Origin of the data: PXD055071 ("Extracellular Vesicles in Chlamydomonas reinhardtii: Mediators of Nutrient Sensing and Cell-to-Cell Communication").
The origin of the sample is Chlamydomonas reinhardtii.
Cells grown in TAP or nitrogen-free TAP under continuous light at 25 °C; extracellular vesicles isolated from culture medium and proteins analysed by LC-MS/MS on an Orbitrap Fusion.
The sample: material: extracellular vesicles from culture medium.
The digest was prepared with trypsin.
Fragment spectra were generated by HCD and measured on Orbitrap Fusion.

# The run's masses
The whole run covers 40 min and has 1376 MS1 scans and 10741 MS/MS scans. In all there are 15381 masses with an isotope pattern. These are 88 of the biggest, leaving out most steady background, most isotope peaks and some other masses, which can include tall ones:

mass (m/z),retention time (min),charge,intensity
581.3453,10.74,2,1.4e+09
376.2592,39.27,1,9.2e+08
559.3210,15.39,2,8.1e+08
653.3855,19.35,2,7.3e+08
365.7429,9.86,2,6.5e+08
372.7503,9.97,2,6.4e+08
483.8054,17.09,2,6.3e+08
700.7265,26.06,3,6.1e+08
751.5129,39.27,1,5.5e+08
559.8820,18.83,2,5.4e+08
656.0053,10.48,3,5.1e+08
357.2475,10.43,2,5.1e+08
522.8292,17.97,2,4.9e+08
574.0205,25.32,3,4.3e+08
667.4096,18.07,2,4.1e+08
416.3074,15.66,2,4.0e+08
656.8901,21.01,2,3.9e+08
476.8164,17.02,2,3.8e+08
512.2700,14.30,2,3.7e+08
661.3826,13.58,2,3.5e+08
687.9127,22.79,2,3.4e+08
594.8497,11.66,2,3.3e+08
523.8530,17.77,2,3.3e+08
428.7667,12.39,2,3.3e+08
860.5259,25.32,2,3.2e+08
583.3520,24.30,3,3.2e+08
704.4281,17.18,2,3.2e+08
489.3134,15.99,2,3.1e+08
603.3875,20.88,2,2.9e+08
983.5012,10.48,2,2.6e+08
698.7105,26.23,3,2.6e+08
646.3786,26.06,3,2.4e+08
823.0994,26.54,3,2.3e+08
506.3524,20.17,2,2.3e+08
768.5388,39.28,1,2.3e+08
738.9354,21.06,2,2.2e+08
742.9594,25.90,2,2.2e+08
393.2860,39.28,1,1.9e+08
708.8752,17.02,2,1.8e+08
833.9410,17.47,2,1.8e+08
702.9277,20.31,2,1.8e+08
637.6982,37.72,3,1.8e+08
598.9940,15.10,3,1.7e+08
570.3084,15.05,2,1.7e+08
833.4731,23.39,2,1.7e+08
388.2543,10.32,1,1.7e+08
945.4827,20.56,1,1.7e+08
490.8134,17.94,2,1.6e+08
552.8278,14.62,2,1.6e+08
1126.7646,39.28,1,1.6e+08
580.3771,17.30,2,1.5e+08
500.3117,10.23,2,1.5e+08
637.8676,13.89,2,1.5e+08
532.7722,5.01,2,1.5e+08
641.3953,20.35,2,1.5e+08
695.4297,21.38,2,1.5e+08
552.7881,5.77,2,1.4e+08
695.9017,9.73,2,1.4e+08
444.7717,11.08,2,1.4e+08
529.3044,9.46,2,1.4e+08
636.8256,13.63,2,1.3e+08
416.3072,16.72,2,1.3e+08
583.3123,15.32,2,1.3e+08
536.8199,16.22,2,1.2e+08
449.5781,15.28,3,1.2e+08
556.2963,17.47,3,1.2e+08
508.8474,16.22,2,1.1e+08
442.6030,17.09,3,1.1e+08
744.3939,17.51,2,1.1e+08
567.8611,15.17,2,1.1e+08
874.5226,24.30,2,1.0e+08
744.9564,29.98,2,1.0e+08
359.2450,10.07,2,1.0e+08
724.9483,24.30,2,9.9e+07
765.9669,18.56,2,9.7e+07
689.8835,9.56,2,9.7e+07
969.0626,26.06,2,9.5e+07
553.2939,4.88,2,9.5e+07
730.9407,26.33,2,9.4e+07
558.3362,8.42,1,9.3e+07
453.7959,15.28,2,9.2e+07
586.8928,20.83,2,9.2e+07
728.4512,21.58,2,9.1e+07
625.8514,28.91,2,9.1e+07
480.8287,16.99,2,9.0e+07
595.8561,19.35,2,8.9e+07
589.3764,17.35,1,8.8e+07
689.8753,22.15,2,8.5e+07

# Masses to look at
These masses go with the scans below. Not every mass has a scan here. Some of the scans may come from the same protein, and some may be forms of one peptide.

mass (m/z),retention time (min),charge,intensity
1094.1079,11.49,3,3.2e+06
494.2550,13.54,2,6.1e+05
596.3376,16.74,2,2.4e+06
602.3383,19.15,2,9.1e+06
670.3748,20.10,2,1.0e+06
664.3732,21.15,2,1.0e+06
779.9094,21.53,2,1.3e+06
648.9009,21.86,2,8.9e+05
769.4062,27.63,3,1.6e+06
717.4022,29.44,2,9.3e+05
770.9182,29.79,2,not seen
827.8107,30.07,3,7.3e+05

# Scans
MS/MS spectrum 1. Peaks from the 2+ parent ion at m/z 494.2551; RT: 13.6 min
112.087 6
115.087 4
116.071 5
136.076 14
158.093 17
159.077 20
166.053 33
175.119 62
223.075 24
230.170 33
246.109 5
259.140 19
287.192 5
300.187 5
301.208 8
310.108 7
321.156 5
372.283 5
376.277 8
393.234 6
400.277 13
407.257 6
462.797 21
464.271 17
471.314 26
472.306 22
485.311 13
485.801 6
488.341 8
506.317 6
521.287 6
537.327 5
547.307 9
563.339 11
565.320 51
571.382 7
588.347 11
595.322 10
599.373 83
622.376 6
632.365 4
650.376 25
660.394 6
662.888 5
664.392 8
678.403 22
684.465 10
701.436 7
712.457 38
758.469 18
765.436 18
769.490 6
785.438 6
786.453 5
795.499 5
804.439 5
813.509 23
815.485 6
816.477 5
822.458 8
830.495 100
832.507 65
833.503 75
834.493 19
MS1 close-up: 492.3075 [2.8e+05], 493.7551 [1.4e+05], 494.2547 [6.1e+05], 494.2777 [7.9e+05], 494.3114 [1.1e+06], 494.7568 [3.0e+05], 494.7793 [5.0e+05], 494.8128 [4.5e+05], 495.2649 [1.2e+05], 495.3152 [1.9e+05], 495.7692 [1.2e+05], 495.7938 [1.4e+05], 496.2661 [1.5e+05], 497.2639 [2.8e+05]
Sequence: [+229.1629]-AYTISGM[+15.9949] (confidence 99%)
Peak assignments:
112.087 6 unknown
115.087 4 unknown
116.071 5 unknown
136.076 14 Imm-Y
158.093 17 unknown
159.077 20 y2-CH4SO
166.053 33 y1
175.119 62 unknown
223.075 24 y2
230.170 33 intact tag
246.109 5 y3-CH4SO
259.140 19 unknown
287.192 5 unknown
300.187 5 unknown
301.208 8 b1
310.108 7 y3
321.156 5 unknown
372.283 5 unknown
376.277 8 unknown
393.234 6 unknown
400.277 13 unknown
407.257 6 unknown
462.797 21 unknown
464.271 17 b2
471.314 26 unknown
472.306 22 unknown
485.311 13 unknown
485.801 6 unknown
488.341 8 unknown
506.317 6 unknown
521.287 6 unknown
537.327 5 a3
547.307 9 b3-H2O
563.339 11 unknown
565.320 51 b3
571.382 7 unknown
588.347 11 unknown
595.322 10 unknown
599.373 83 unknown
622.376 6 unknown
632.365 4 unknown
650.376 25 unknown
660.394 6 b4-H2O
662.888 5 unknown
664.392 8 unknown
678.403 22 b4
684.465 10 unknown
701.436 7 unknown
712.457 38 unknown
758.469 18 unknown
765.436 18 b5
769.490 6 unknown
785.438 6 unknown
786.453 5 unknown
795.499 5 unknown
804.439 5 b6-H2O
813.509 23 unknown
815.485 6 unknown
816.477 5 unknown
822.458 8 b6
830.495 100 unknown
832.507 65 unknown
833.503 75 unknown
834.493 19 unknown

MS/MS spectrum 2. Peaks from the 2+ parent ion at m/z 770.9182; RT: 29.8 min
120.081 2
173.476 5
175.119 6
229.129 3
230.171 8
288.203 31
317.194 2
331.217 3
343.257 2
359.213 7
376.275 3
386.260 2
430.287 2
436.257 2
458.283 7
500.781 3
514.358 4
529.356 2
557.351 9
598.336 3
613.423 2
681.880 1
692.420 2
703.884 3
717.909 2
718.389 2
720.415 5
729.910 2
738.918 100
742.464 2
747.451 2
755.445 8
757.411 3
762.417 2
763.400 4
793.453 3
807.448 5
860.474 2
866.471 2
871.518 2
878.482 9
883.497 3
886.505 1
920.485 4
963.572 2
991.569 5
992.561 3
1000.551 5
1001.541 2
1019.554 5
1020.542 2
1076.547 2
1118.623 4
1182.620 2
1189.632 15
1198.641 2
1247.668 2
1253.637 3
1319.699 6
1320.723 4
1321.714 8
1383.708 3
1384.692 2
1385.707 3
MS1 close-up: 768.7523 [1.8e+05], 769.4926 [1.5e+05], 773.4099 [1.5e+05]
Sequence: [+229.1629]-EVVYSALM[+15.9949]DLR (confidence 99%)
Peak assignments:
120.081 2 unknown
173.476 5 unknown
175.119 6 y1
229.129 3 unknown
230.171 8 intact tag
288.203 31 y2
317.194 2 unknown
331.217 3 a1
343.257 2 unknown
359.213 7 b1
376.275 3 unknown
386.260 2 unknown
430.287 2 a2
436.257 2 unknown
458.283 7 b2
500.781 3 unknown
514.358 4 unknown
529.356 2 a3
557.351 9 b3
598.336 3 unknown
613.423 2 unknown
681.880 1 unknown
692.420 2 a4
703.884 3 unknown
717.909 2 unknown
718.389 2 unknown
720.415 5 b4
729.910 2 unknown
738.918 100 p-CH4SO(2+)
742.464 2 unknown
747.451 2 unknown
755.445 8 unknown
757.411 3 unknown
762.417 2 unknown
763.400 4 unknown
793.453 3 unknown
807.448 5 b5
860.474 2 b6-H2O
866.471 2 unknown
871.518 2 unknown
878.482 9 b6
883.497 3 unknown
886.505 1 unknown
920.485 4 y8-CH4SO
963.572 2 a7
991.569 5 b7
992.561 3 unknown
1000.551 5 unknown
1001.541 2 unknown
1019.554 5 y9-CH4SO
1020.542 2 unknown
1076.547 2 unknown
1118.623 4 y10-CH4SO
1182.620 2 y10
1189.632 15 b9-CH4SO
1198.641 2 unknown
1247.668 2 unknown
1253.637 3 b9
1319.699 6 unknown
1320.723 4 unknown
1321.714 8 unknown
1383.708 3 unknown
1384.692 2 unknown
1385.707 3 unknown

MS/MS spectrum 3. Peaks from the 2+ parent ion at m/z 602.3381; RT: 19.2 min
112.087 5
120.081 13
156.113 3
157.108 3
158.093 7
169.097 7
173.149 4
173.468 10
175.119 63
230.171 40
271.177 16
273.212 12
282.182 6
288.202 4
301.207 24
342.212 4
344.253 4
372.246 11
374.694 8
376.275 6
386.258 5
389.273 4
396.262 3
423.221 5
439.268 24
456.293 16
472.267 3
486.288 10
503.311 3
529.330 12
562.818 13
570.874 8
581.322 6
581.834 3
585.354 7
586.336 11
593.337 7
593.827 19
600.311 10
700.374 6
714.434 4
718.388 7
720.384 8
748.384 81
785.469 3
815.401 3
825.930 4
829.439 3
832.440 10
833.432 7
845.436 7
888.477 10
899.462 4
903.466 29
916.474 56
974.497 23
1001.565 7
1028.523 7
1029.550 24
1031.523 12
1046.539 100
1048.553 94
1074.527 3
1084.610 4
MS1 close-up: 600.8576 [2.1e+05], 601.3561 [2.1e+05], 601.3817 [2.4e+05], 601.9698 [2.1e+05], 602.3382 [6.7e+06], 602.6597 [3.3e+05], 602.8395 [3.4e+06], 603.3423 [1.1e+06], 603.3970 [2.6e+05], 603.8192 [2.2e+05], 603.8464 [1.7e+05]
Sequence: [+229.1629]-AANDFPALR (confidence 99%)
Peak assignments:
112.087 5 Imm-R-NH3
120.081 13 Imm-F
156.113 3 unknown
157.108 3 y1-H2O
158.093 7 y1-NH3
169.097 7 internal-PA
173.149 4 unknown
173.468 10 unknown
175.119 63 y1
230.171 40 intact tag
271.177 16 y2-NH3
273.212 12 a1
282.182 6 internal-PAL
288.202 4 y2
301.207 24 b1
342.212 4 y3-NH3
344.253 4 a2
372.246 11 b2
374.694 8 unknown
376.275 6 unknown
386.258 5 unknown
389.273 4 unknown
396.262 3 unknown
423.221 5 unknown
439.268 24 y4-NH3
456.293 16 y4
472.267 3 unknown
486.288 10 b3
503.311 3 unknown
529.330 12 unknown
562.818 13 unknown
570.874 8 unknown
581.322 6 unknown
581.834 3 unknown
585.354 7 unknown
586.336 11 y5-NH3
593.337 7 p-H2O(2+)
593.827 19 p-NH3(2+)
600.311 10 unknown
700.374 6 y6-H2O
714.434 4 unknown
718.388 7 y6
720.384 8 a5
748.384 81 b5
785.469 3 unknown
815.401 3 y7-NH3
825.930 4 unknown
829.439 3 unknown
832.440 10 y7
833.432 7 unknown
845.436 7 b6
888.477 10 a7
899.462 4 unknown
903.466 29 y8
916.474 56 b7
974.497 23 unknown
1001.565 7 a8
1028.523 7 unknown
1029.550 24 b8
1031.523 12 unknown
1046.539 100 unknown
1048.553 94 unknown
1074.527 3 unknown
1084.610 4 unknown

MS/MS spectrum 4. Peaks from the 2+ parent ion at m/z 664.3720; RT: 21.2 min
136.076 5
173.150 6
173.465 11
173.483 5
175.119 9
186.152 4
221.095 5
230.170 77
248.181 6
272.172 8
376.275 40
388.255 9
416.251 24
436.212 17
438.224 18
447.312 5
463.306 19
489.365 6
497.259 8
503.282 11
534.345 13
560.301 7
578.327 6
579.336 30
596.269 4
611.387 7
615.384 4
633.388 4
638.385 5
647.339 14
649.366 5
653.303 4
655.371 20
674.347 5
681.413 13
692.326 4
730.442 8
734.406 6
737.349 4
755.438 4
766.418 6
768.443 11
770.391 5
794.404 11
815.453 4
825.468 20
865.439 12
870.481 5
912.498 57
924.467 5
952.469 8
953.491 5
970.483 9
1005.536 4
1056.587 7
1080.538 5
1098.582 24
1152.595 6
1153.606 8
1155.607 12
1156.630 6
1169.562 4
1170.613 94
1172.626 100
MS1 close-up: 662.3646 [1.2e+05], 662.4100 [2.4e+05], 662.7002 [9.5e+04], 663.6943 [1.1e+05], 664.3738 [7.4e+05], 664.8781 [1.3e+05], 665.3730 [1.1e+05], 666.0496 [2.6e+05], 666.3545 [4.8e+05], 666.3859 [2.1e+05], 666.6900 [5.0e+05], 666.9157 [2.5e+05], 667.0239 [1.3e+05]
Sequence: [+229.1629]-WSGSFASK[+229.1629] (confidence 99%)
Peak assignments:
136.076 5 unknown
173.150 6 unknown
173.465 11 unknown
173.483 5 unknown
175.119 9 unknown
186.152 4 unknown
221.095 5 unknown
230.170 77 intact tag
248.181 6 unknown
272.172 8 unknown
376.275 40 y1
388.255 9 a1
416.251 24 b1
436.212 17 unknown
438.224 18 unknown
447.312 5 unknown
463.306 19 y2
489.365 6 unknown
497.259 8 unknown
503.282 11 b2
534.345 13 y3
560.301 7 b3
578.327 6 unknown
579.336 30 unknown
596.269 4 unknown
611.387 7 unknown
615.384 4 unknown
633.388 4 unknown
638.385 5 unknown
647.339 14 b4
649.366 5 unknown
653.303 4 unknown
655.371 20 p-H2O(2+)
674.347 5 unknown
681.413 13 y4
692.326 4 unknown
730.442 8 unknown
734.406 6 unknown
737.349 4 unknown
755.438 4 unknown
766.418 6 unknown
768.443 11 y5
770.391 5 unknown
794.404 11 b5
815.453 4 unknown
825.468 20 y6
865.439 12 b6
870.481 5 unknown
912.498 57 y7
924.467 5 unknown
952.469 8 b7
953.491 5 unknown
970.483 9 unknown
1005.536 4 unknown
1056.587 7 unknown
1080.538 5 unknown
1098.582 24 unknown
1152.595 6 unknown
1153.606 8 unknown
1155.607 12 unknown
1156.630 6 unknown
1169.562 4 unknown
1170.613 94 unknown
1172.626 100 unknown

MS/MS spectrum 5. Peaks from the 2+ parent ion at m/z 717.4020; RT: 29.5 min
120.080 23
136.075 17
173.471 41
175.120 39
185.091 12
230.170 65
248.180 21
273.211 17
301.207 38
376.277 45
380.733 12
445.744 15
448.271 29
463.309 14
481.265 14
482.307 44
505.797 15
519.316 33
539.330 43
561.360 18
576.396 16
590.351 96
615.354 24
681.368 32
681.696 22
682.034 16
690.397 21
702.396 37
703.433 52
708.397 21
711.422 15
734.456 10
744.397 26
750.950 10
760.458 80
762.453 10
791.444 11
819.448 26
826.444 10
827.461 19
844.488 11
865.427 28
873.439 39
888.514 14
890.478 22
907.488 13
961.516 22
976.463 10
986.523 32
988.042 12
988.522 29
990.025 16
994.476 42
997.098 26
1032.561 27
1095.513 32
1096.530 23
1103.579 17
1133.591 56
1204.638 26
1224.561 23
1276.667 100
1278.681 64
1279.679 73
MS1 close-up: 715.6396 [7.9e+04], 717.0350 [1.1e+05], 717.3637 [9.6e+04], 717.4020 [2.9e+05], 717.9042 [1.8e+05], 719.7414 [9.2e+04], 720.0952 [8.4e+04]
Sequence: [+229.1629]-AFIEEAAAAVGR (confidence 99%)
Peak assignments:
120.080 23 Imm-F
136.075 17 unknown
173.471 41 unknown
175.120 39 y1
185.091 12 unknown
230.170 65 intact tag
248.180 21 unknown
273.211 17 a1
301.207 38 b1
376.277 45 unknown
380.733 12 unknown
445.744 15 unknown
448.271 29 b2
463.309 14 unknown
481.265 14 unknown
482.307 44 unknown
505.797 15 unknown
519.316 33 unknown
539.330 43 unknown
561.360 18 b3
576.396 16 unknown
590.351 96 unknown
615.354 24 y7
681.368 32 unknown
681.696 22 unknown
682.034 16 unknown
690.397 21 b4
702.396 37 unknown
703.433 52 unknown
708.397 21 p-H2O(2+)
711.422 15 unknown
734.456 10 unknown
744.397 26 y8
750.950 10 unknown
760.458 80 unknown
762.453 10 unknown
791.444 11 a5
819.448 26 b5
826.444 10 unknown
827.461 19 unknown
844.488 11 unknown
865.427 28 unknown
873.439 39 y9
888.514 14 unknown
890.478 22 b6
907.488 13 unknown
961.516 22 b7
976.463 10 unknown
986.523 32 y10
988.042 12 unknown
988.522 29 unknown
990.025 16 unknown
994.476 42 unknown
997.098 26 unknown
1032.561 27 b8
1095.513 32 unknown
1096.530 23 unknown
1103.579 17 b9
1133.591 56 y11
1204.638 26 unknown
1224.561 23 unknown
1276.667 100 unknown
1278.681 64 unknown
1279.679 73 unknown

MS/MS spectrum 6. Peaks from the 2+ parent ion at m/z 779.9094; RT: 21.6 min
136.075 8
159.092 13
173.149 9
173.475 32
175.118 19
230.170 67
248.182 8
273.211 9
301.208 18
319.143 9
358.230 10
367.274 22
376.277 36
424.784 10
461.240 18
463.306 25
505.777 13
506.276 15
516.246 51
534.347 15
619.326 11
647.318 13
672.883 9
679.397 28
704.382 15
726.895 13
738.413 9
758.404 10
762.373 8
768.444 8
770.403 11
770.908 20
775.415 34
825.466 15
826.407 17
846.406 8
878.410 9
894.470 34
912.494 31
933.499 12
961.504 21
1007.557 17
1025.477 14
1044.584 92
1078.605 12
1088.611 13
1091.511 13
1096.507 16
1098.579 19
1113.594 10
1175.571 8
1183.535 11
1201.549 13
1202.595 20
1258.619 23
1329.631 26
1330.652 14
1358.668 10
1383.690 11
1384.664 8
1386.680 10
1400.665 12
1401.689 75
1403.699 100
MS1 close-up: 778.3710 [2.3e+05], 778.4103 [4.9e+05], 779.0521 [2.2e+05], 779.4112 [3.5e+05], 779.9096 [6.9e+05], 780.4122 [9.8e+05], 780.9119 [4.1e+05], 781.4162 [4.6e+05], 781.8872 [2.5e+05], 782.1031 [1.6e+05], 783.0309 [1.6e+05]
Relative to scan 4, this peptide measures about 231.07 Da heavier. The peaks in common include that scan's y1, y2, y3, y5, y6 and y7. Shifted by that mass: that scan's b1 to 647.318 (b3 here), b4 to 878.410 (b6 here), b5 to 1025.477 (b7 here), b6 to 1096.507 (b8 here), b7 to 1183.535 (b9 here).
Sequence: [+229.1629]-AC[+57.0215]WSGSFASK[+229.1629] (confidence 99%)
Peak assignments:
136.075 8 unknown
159.092 13 Imm-W
173.149 9 unknown
173.475 32 unknown
175.118 19 unknown
230.170 67 intact tag
248.182 8 unknown
273.211 9 a1
301.208 18 b1
319.143 9 unknown
358.230 10 unknown
367.274 22 unknown
376.277 36 y1
424.784 10 unknown
461.240 18 b2
463.306 25 y2
505.777 13 unknown
506.276 15 unknown
516.246 51 unknown
534.347 15 y3
619.326 11 a3
647.318 13 b3
672.883 9 unknown
679.397 28 unknown
704.382 15 unknown
726.895 13 unknown
738.413 9 unknown
758.404 10 unknown
762.373 8 unknown
768.444 8 y5
770.403 11 unknown
770.908 20 p-H2O(2+)
775.415 34 unknown
825.466 15 y6
826.407 17 unknown
846.406 8 unknown
878.410 9 b6
894.470 34 unknown
912.494 31 y7
933.499 12 unknown
961.504 21 unknown
1007.557 17 unknown
1025.477 14 b7
1044.584 92 unknown
1078.605 12 unknown
1088.611 13 unknown
1091.511 13 unknown
1096.507 16 b8
1098.579 19 y8
1113.594 10 unknown
1175.571 8 unknown
1183.535 11 b9
1201.549 13 unknown
1202.595 20 unknown
1258.619 23 y9
1329.631 26 unknown
1330.652 14 unknown
1358.668 10 unknown
1383.690 11 unknown
1384.664 8 unknown
1386.680 10 unknown
1400.665 12 unknown
1401.689 75 unknown
1403.699 100 unknown

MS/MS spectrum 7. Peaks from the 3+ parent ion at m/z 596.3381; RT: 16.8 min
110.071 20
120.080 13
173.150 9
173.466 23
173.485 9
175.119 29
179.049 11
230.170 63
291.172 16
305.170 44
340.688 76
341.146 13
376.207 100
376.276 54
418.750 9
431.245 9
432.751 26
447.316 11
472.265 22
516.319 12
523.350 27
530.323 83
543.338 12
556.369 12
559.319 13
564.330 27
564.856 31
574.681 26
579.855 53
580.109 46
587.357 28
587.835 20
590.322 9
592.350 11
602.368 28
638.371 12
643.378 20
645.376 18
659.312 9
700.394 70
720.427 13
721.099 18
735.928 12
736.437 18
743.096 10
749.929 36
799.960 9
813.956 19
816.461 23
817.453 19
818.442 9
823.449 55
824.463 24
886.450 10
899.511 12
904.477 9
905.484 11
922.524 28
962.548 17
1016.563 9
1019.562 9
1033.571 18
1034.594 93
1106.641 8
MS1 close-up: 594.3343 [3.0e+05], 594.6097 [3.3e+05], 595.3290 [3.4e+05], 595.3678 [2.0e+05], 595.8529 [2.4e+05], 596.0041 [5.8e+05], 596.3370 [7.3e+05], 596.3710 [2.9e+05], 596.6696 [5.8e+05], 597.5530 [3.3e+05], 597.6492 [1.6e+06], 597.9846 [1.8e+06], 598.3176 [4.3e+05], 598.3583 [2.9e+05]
Sequence: [+229.1629]-GGAGHAALVGQDFK[+229.1629] picked at isotope +1 (confidence 99%)
Peak assignments:
110.071 20 Imm-H
120.080 13 Imm-F
173.150 9 unknown
173.466 23 unknown
173.485 9 unknown
175.119 29 unknown
179.049 11 unknown
230.170 63 intact tag
291.172 16 unknown
305.170 44 b5(2+)
340.688 76 b6(2+)
341.146 13 unknown
376.207 100 b7(2+)
376.276 54 y1
418.750 9 unknown
431.245 9 unknown
432.751 26 b8(2+)
447.316 11 unknown
472.265 22 unknown
516.319 12 unknown
523.350 27 y2
530.323 83 unknown
543.338 12 unknown
556.369 12 unknown
559.319 13 unknown
564.330 27 unknown
564.856 31 unknown
574.681 26 unknown
579.855 53 unknown
580.109 46 unknown
587.357 28 unknown
587.835 20 unknown
590.322 9 unknown
592.350 11 unknown
602.368 28 unknown
638.371 12 y3
643.378 20 unknown
645.376 18 unknown
659.312 9 unknown
700.394 70 unknown
720.427 13 unknown
721.099 18 unknown
735.928 12 unknown
736.437 18 unknown
743.096 10 unknown
749.929 36 unknown
799.960 9 unknown
813.956 19 unknown
816.461 23 unknown
817.453 19 unknown
818.442 9 unknown
823.449 55 y5
824.463 24 unknown
886.450 10 unknown
899.511 12 unknown
904.477 9 unknown
905.484 11 y6-NH3
922.524 28 y6
962.548 17 unknown
1016.563 9 unknown
1019.562 9 unknown
1033.571 18 unknown
1034.594 93 unknown
1106.641 8 y8

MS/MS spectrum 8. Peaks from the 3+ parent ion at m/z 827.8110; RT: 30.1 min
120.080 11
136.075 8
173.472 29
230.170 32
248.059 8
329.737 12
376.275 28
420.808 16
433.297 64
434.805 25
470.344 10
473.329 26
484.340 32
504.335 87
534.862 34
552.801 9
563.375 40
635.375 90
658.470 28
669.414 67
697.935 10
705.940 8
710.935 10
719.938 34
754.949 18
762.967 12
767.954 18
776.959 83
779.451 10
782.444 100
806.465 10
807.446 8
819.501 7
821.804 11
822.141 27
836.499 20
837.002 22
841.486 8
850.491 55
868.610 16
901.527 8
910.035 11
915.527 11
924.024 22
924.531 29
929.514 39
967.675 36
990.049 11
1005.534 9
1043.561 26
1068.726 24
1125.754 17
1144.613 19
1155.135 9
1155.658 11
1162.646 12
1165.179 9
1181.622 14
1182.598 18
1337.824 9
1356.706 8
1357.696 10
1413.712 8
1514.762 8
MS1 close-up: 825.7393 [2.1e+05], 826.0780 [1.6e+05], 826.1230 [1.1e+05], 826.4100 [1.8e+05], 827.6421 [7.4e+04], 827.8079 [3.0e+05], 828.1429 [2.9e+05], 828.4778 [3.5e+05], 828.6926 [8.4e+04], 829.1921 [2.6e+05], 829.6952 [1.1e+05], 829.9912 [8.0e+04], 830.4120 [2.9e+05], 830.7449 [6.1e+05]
Sequence: [+229.1629]-AK[+229.1629]PIVTGPDTNFFMAGK[+229.1629] (confidence 99%)
Peak assignments:
120.080 11 Imm-F
136.075 8 unknown
173.472 29 unknown
230.170 32 intact tag
248.059 8 unknown
329.737 12 b2(2+)
376.275 28 y1
420.808 16 unknown
433.297 64 y2
434.805 25 b4(2+)
470.344 10 unknown
473.329 26 unknown
484.340 32 b5(2+)
504.335 87 y3
534.862 34 b6(2+)
552.801 9 unknown
563.375 40 b7(2+)
635.375 90 y4
658.470 28 b2
669.414 67 b9(2+)
697.935 10 unknown
705.940 8 unknown
710.935 10 b10-H2O(2+)
719.938 34 b10(2+)
754.949 18 unknown
762.967 12 unknown
767.954 18 b11-H2O(2+)
776.959 83 b11(2+)
779.451 10 unknown
782.444 100 y5
806.465 10 unknown
807.446 8 unknown
819.501 7 unknown
821.804 11 p-H2O(3+)
822.141 27 p-NH3(3+)
836.499 20 unknown
837.002 22 unknown
841.486 8 b12-H2O(2+)
850.491 55 b12(2+)
868.610 16 b4
901.527 8 unknown
910.035 11 unknown
915.527 11 b13-NH3(2+)
924.024 22 b13(2+)
924.531 29 b13(2+) isotope
929.514 39 y6
967.675 36 b5
990.049 11 unknown
1005.534 9 unknown
1043.561 26 y7
1068.726 24 b6
1125.754 17 b7
1144.613 19 y8
1155.135 9 unknown
1155.658 11 unknown
1162.646 12 unknown
1165.179 9 unknown
1181.622 14 unknown
1182.598 18 unknown
1337.824 9 b9
1356.706 8 y10
1357.696 10 unknown
1413.712 8 y11
1514.762 8 y12

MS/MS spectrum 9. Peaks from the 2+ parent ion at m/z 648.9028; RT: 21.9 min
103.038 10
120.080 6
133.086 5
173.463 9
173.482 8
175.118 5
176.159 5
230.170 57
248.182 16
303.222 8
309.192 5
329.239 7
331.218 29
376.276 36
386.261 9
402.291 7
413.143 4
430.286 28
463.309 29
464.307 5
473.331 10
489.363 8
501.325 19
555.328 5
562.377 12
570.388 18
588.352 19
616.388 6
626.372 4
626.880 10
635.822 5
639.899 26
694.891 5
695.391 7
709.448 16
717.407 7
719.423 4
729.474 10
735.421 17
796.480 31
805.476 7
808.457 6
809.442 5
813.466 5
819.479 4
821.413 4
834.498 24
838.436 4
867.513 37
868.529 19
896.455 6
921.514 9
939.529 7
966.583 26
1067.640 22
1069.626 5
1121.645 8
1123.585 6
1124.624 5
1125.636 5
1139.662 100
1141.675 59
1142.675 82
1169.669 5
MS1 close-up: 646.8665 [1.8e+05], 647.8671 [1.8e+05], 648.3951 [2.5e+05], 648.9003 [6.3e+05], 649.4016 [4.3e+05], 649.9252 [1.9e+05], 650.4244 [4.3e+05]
Sequence: [+229.1629]-TVASFVSK[+229.1629] (confidence 99%)
Peak assignments:
103.038 10 unknown
120.080 6 Imm-F
133.086 5 unknown
173.463 9 unknown
173.482 8 unknown
175.118 5 unknown
176.159 5 unknown
230.170 57 intact tag
248.182 16 unknown
303.222 8 a1
309.192 5 unknown
329.239 7 unknown
331.218 29 b1
376.276 36 y1
386.261 9 unknown
402.291 7 a2
413.143 4 unknown
430.286 28 b2
463.309 29 y2
464.307 5 unknown
473.331 10 a3
489.363 8 unknown
501.325 19 b3
555.328 5 unknown
562.377 12 y3
570.388 18 unknown
588.352 19 b4
616.388 6 unknown
626.372 4 unknown
626.880 10 unknown
635.822 5 unknown
639.899 26 p-H2O(2+)
694.891 5 unknown
695.391 7 unknown
709.448 16 y4
717.407 7 b5-H2O
719.423 4 unknown
729.474 10 unknown
735.421 17 b5
796.480 31 y5
805.476 7 unknown
808.457 6 unknown
809.442 5 unknown
813.466 5 unknown
819.479 4 unknown
821.413 4 unknown
834.498 24 b6
838.436 4 unknown
867.513 37 y6
868.529 19 unknown
896.455 6 unknown
921.514 9 b7
939.529 7 unknown
966.583 26 y7
1067.640 22 unknown
1069.626 5 unknown
1121.645 8 unknown
1123.585 6 unknown
1124.624 5 unknown
1125.636 5 unknown
1139.662 100 unknown
1141.675 59 unknown
1142.675 82 unknown
1169.669 5 unknown

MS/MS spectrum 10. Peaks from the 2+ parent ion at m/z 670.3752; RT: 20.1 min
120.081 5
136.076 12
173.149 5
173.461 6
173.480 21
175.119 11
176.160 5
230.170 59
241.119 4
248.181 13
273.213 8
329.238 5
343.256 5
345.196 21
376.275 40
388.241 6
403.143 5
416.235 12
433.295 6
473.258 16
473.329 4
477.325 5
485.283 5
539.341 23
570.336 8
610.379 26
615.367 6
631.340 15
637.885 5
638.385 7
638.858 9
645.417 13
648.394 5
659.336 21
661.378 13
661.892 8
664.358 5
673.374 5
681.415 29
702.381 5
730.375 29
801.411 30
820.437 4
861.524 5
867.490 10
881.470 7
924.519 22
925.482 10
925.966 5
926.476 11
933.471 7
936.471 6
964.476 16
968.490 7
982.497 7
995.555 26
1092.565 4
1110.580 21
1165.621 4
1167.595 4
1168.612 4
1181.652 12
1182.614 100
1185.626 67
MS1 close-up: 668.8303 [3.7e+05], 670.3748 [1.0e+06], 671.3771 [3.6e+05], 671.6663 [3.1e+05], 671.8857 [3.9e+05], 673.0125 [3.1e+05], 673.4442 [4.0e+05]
Sequence: [+229.1629]-DAGWAAYK[+229.1629] (confidence 99%)
Peak assignments:
120.081 5 unknown
136.076 12 Imm-Y
173.149 5 unknown
173.461 6 unknown
173.480 21 unknown
175.119 11 unknown
176.160 5 unknown
230.170 59 intact tag
241.119 4 unknown
248.181 13 unknown
273.213 8 unknown
329.238 5 unknown
343.256 5 unknown
345.196 21 b1
376.275 40 y1
388.241 6 a2
403.143 5 unknown
416.235 12 b2
433.295 6 unknown
473.258 16 b3
473.329 4 unknown
477.325 5 unknown
485.283 5 unknown
539.341 23 y2
570.336 8 unknown
610.379 26 y3
615.367 6 unknown
631.340 15 a4
637.885 5 unknown
638.385 7 unknown
638.858 9 unknown
645.417 13 unknown
648.394 5 unknown
659.336 21 b4
661.378 13 p-H2O(2+)
661.892 8 unknown
664.358 5 unknown
673.374 5 unknown
681.415 29 y4
702.381 5 a5
730.375 29 b5
801.411 30 b6
820.437 4 unknown
861.524 5 unknown
867.490 10 y5
881.470 7 unknown
924.519 22 y6
925.482 10 unknown
925.966 5 unknown
926.476 11 unknown
933.471 7 unknown
936.471 6 unknown
964.476 16 b7
968.490 7 unknown
982.497 7 unknown
995.555 26 y7
1092.565 4 unknown
1110.580 21 unknown
1165.621 4 unknown
1167.595 4 unknown
1168.612 4 unknown
1181.652 12 unknown
1182.614 100 unknown
1185.626 67 unknown

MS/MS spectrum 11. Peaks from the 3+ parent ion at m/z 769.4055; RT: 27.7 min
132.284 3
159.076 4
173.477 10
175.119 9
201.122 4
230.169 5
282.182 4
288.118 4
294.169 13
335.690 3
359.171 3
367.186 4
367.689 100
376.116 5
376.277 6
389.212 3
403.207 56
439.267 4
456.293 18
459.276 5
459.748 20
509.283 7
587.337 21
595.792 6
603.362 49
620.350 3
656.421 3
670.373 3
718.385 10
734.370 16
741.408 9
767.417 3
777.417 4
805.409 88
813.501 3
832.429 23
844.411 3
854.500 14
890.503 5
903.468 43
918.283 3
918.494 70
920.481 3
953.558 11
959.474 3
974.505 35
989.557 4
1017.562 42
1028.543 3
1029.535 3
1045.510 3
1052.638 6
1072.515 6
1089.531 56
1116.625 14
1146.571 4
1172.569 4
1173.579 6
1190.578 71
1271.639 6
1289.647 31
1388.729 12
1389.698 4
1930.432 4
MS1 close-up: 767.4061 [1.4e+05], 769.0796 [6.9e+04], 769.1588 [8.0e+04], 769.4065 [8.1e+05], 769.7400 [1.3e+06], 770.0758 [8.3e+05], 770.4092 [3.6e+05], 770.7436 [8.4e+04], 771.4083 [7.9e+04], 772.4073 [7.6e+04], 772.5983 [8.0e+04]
Relative to scan 3, this peptide measures about 1102.53 Da heavier. Recurring here: that scan's y1, y4, y6, y7 and y8.
Sequence: [+229.1629]-TQQM[+15.9949]ALVVTN[+0.9840]AANDFPALR (confidence 99%)
Peak assignments:
132.284 3 unknown
159.076 4 unknown
173.477 10 unknown
175.119 9 y1
201.122 4 internal-VT
230.169 5 intact tag
282.182 4 internal-PAL
288.118 4 internal-TN[+0.9840]A
294.169 13 unknown
335.690 3 unknown
359.171 3 unknown
367.186 4 unknown
367.689 100 unknown
376.116 5 unknown
376.277 6 unknown
389.212 3 unknown
403.207 56 unknown
439.267 4 y4-NH3
456.293 18 y4
459.276 5 b2
459.748 20 unknown
509.283 7 unknown
587.337 21 b3
595.792 6 y11(2+)
603.362 49 y5
620.350 3 unknown
656.421 3 unknown
670.373 3 b4-CH4SO
718.385 10 y6
734.370 16 b4
741.408 9 b5-CH4SO
767.417 3 unknown
777.417 4 a5
805.409 88 b5
813.501 3 unknown
832.429 23 y7
844.411 3 unknown
854.500 14 unknown
890.503 5 unknown
903.468 43 y8
918.283 3 unknown
918.494 70 b6
920.481 3 unknown
953.558 11 b7-CH4SO
959.474 3 unknown
974.505 35 y9
989.557 4 unknown
1017.562 42 b7
1028.543 3 unknown
1029.535 3 unknown
1045.510 3 unknown
1052.638 6 unknown
1072.515 6 y10-NH3
1089.531 56 y10
1116.625 14 b8
1146.571 4 unknown
1172.569 4 y11-H2O
1173.579 6 unknown
1190.578 71 y11
1271.639 6 y12-H2O
1289.647 31 y12
1388.729 12 y13
1389.698 4 unknown
1930.432 4 unknown

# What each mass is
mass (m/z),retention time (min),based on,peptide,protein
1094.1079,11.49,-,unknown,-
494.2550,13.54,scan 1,[+229.1629]-AYTISGM[+15.9949],Tyrosine-protein kinase ephrin type A/B receptor-like domain-containing protein (A8J9H7)
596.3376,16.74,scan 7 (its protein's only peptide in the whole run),[+229.1629]-GGAGHAALVGQDFK[+229.1629] picked at isotope +1,"1,3-beta-glucan synthase (A0A2K3DYT3) (rests on one peptide)"
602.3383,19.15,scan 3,[+229.1629]-AANDFPALR,Tyrosine-protein kinase ephrin type A/B receptor-like domain-containing protein (A8J9H7)
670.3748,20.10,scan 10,[+229.1629]-DAGWAAYK[+229.1629],Uridine 5'-monophosphate synthase (A0A2K3E7W9)
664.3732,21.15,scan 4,[+229.1629]-WSGSFASK[+229.1629],Tyrosine-protein kinase ephrin type A/B receptor-like domain-containing protein (A8J9H7)
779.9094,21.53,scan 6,[+229.1629]-AC[+57.0215]WSGSFASK[+229.1629],Tyrosine-protein kinase ephrin type A/B receptor-like domain-containing protein (A8J9H7)
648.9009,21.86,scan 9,[+229.1629]-TVASFVSK[+229.1629],Uridine 5'-monophosphate synthase (A0A2K3E7W9)
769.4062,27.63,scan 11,[+229.1629]-TQQM[+15.9949]ALVVTN[+0.9840]AANDFPALR,Tyrosine-protein kinase ephrin type A/B receptor-like domain-containing protein (A8J9H7)
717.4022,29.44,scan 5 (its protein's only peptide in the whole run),[+229.1629]-AFIEEAAAAVGR,Prenylcysteine lyase domain-containing protein (A0A2K3D9F7) (rests on one peptide)
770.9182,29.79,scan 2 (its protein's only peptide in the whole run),[+229.1629]-EVVYSALM[+15.9949]DLR,"1,3-beta-glucan synthase (A0A2K3DYT3) (rests on one peptide)"
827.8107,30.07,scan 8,[+229.1629]-AK[+229.1629]PIVTGPDTNFFMAGK[+229.1629],Tyrosine-protein kinase ephrin type A/B receptor-like domain-containing protein (A8J9H7)

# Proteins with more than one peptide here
- Scans 1, 3, 4, 6, 8 and 11: 6 peptides of Tyrosine-protein kinase ephrin type A/B receptor-like domain-containing protein (CHLRE_16g650600v5, A8J9H7). These scans cover residues 1494-1519, 1526-1542 and 1612-1621 of its 1987 residues.
- Scans 2 and 7: 2 peptides of 1,3-beta-glucan synthase (CHLRE_03g198200v5, A0A2K3DYT3). These scans cover residues 885-895 and 1462-1475 of its 3455 residues.
- Scans 9 and 10: 2 peptides of Uridine 5'-monophosphate synthase (CHLRE_01g048950v5, A0A2K3E7W9). These scans cover residues 7-14 and 504-511 of its 514 residues.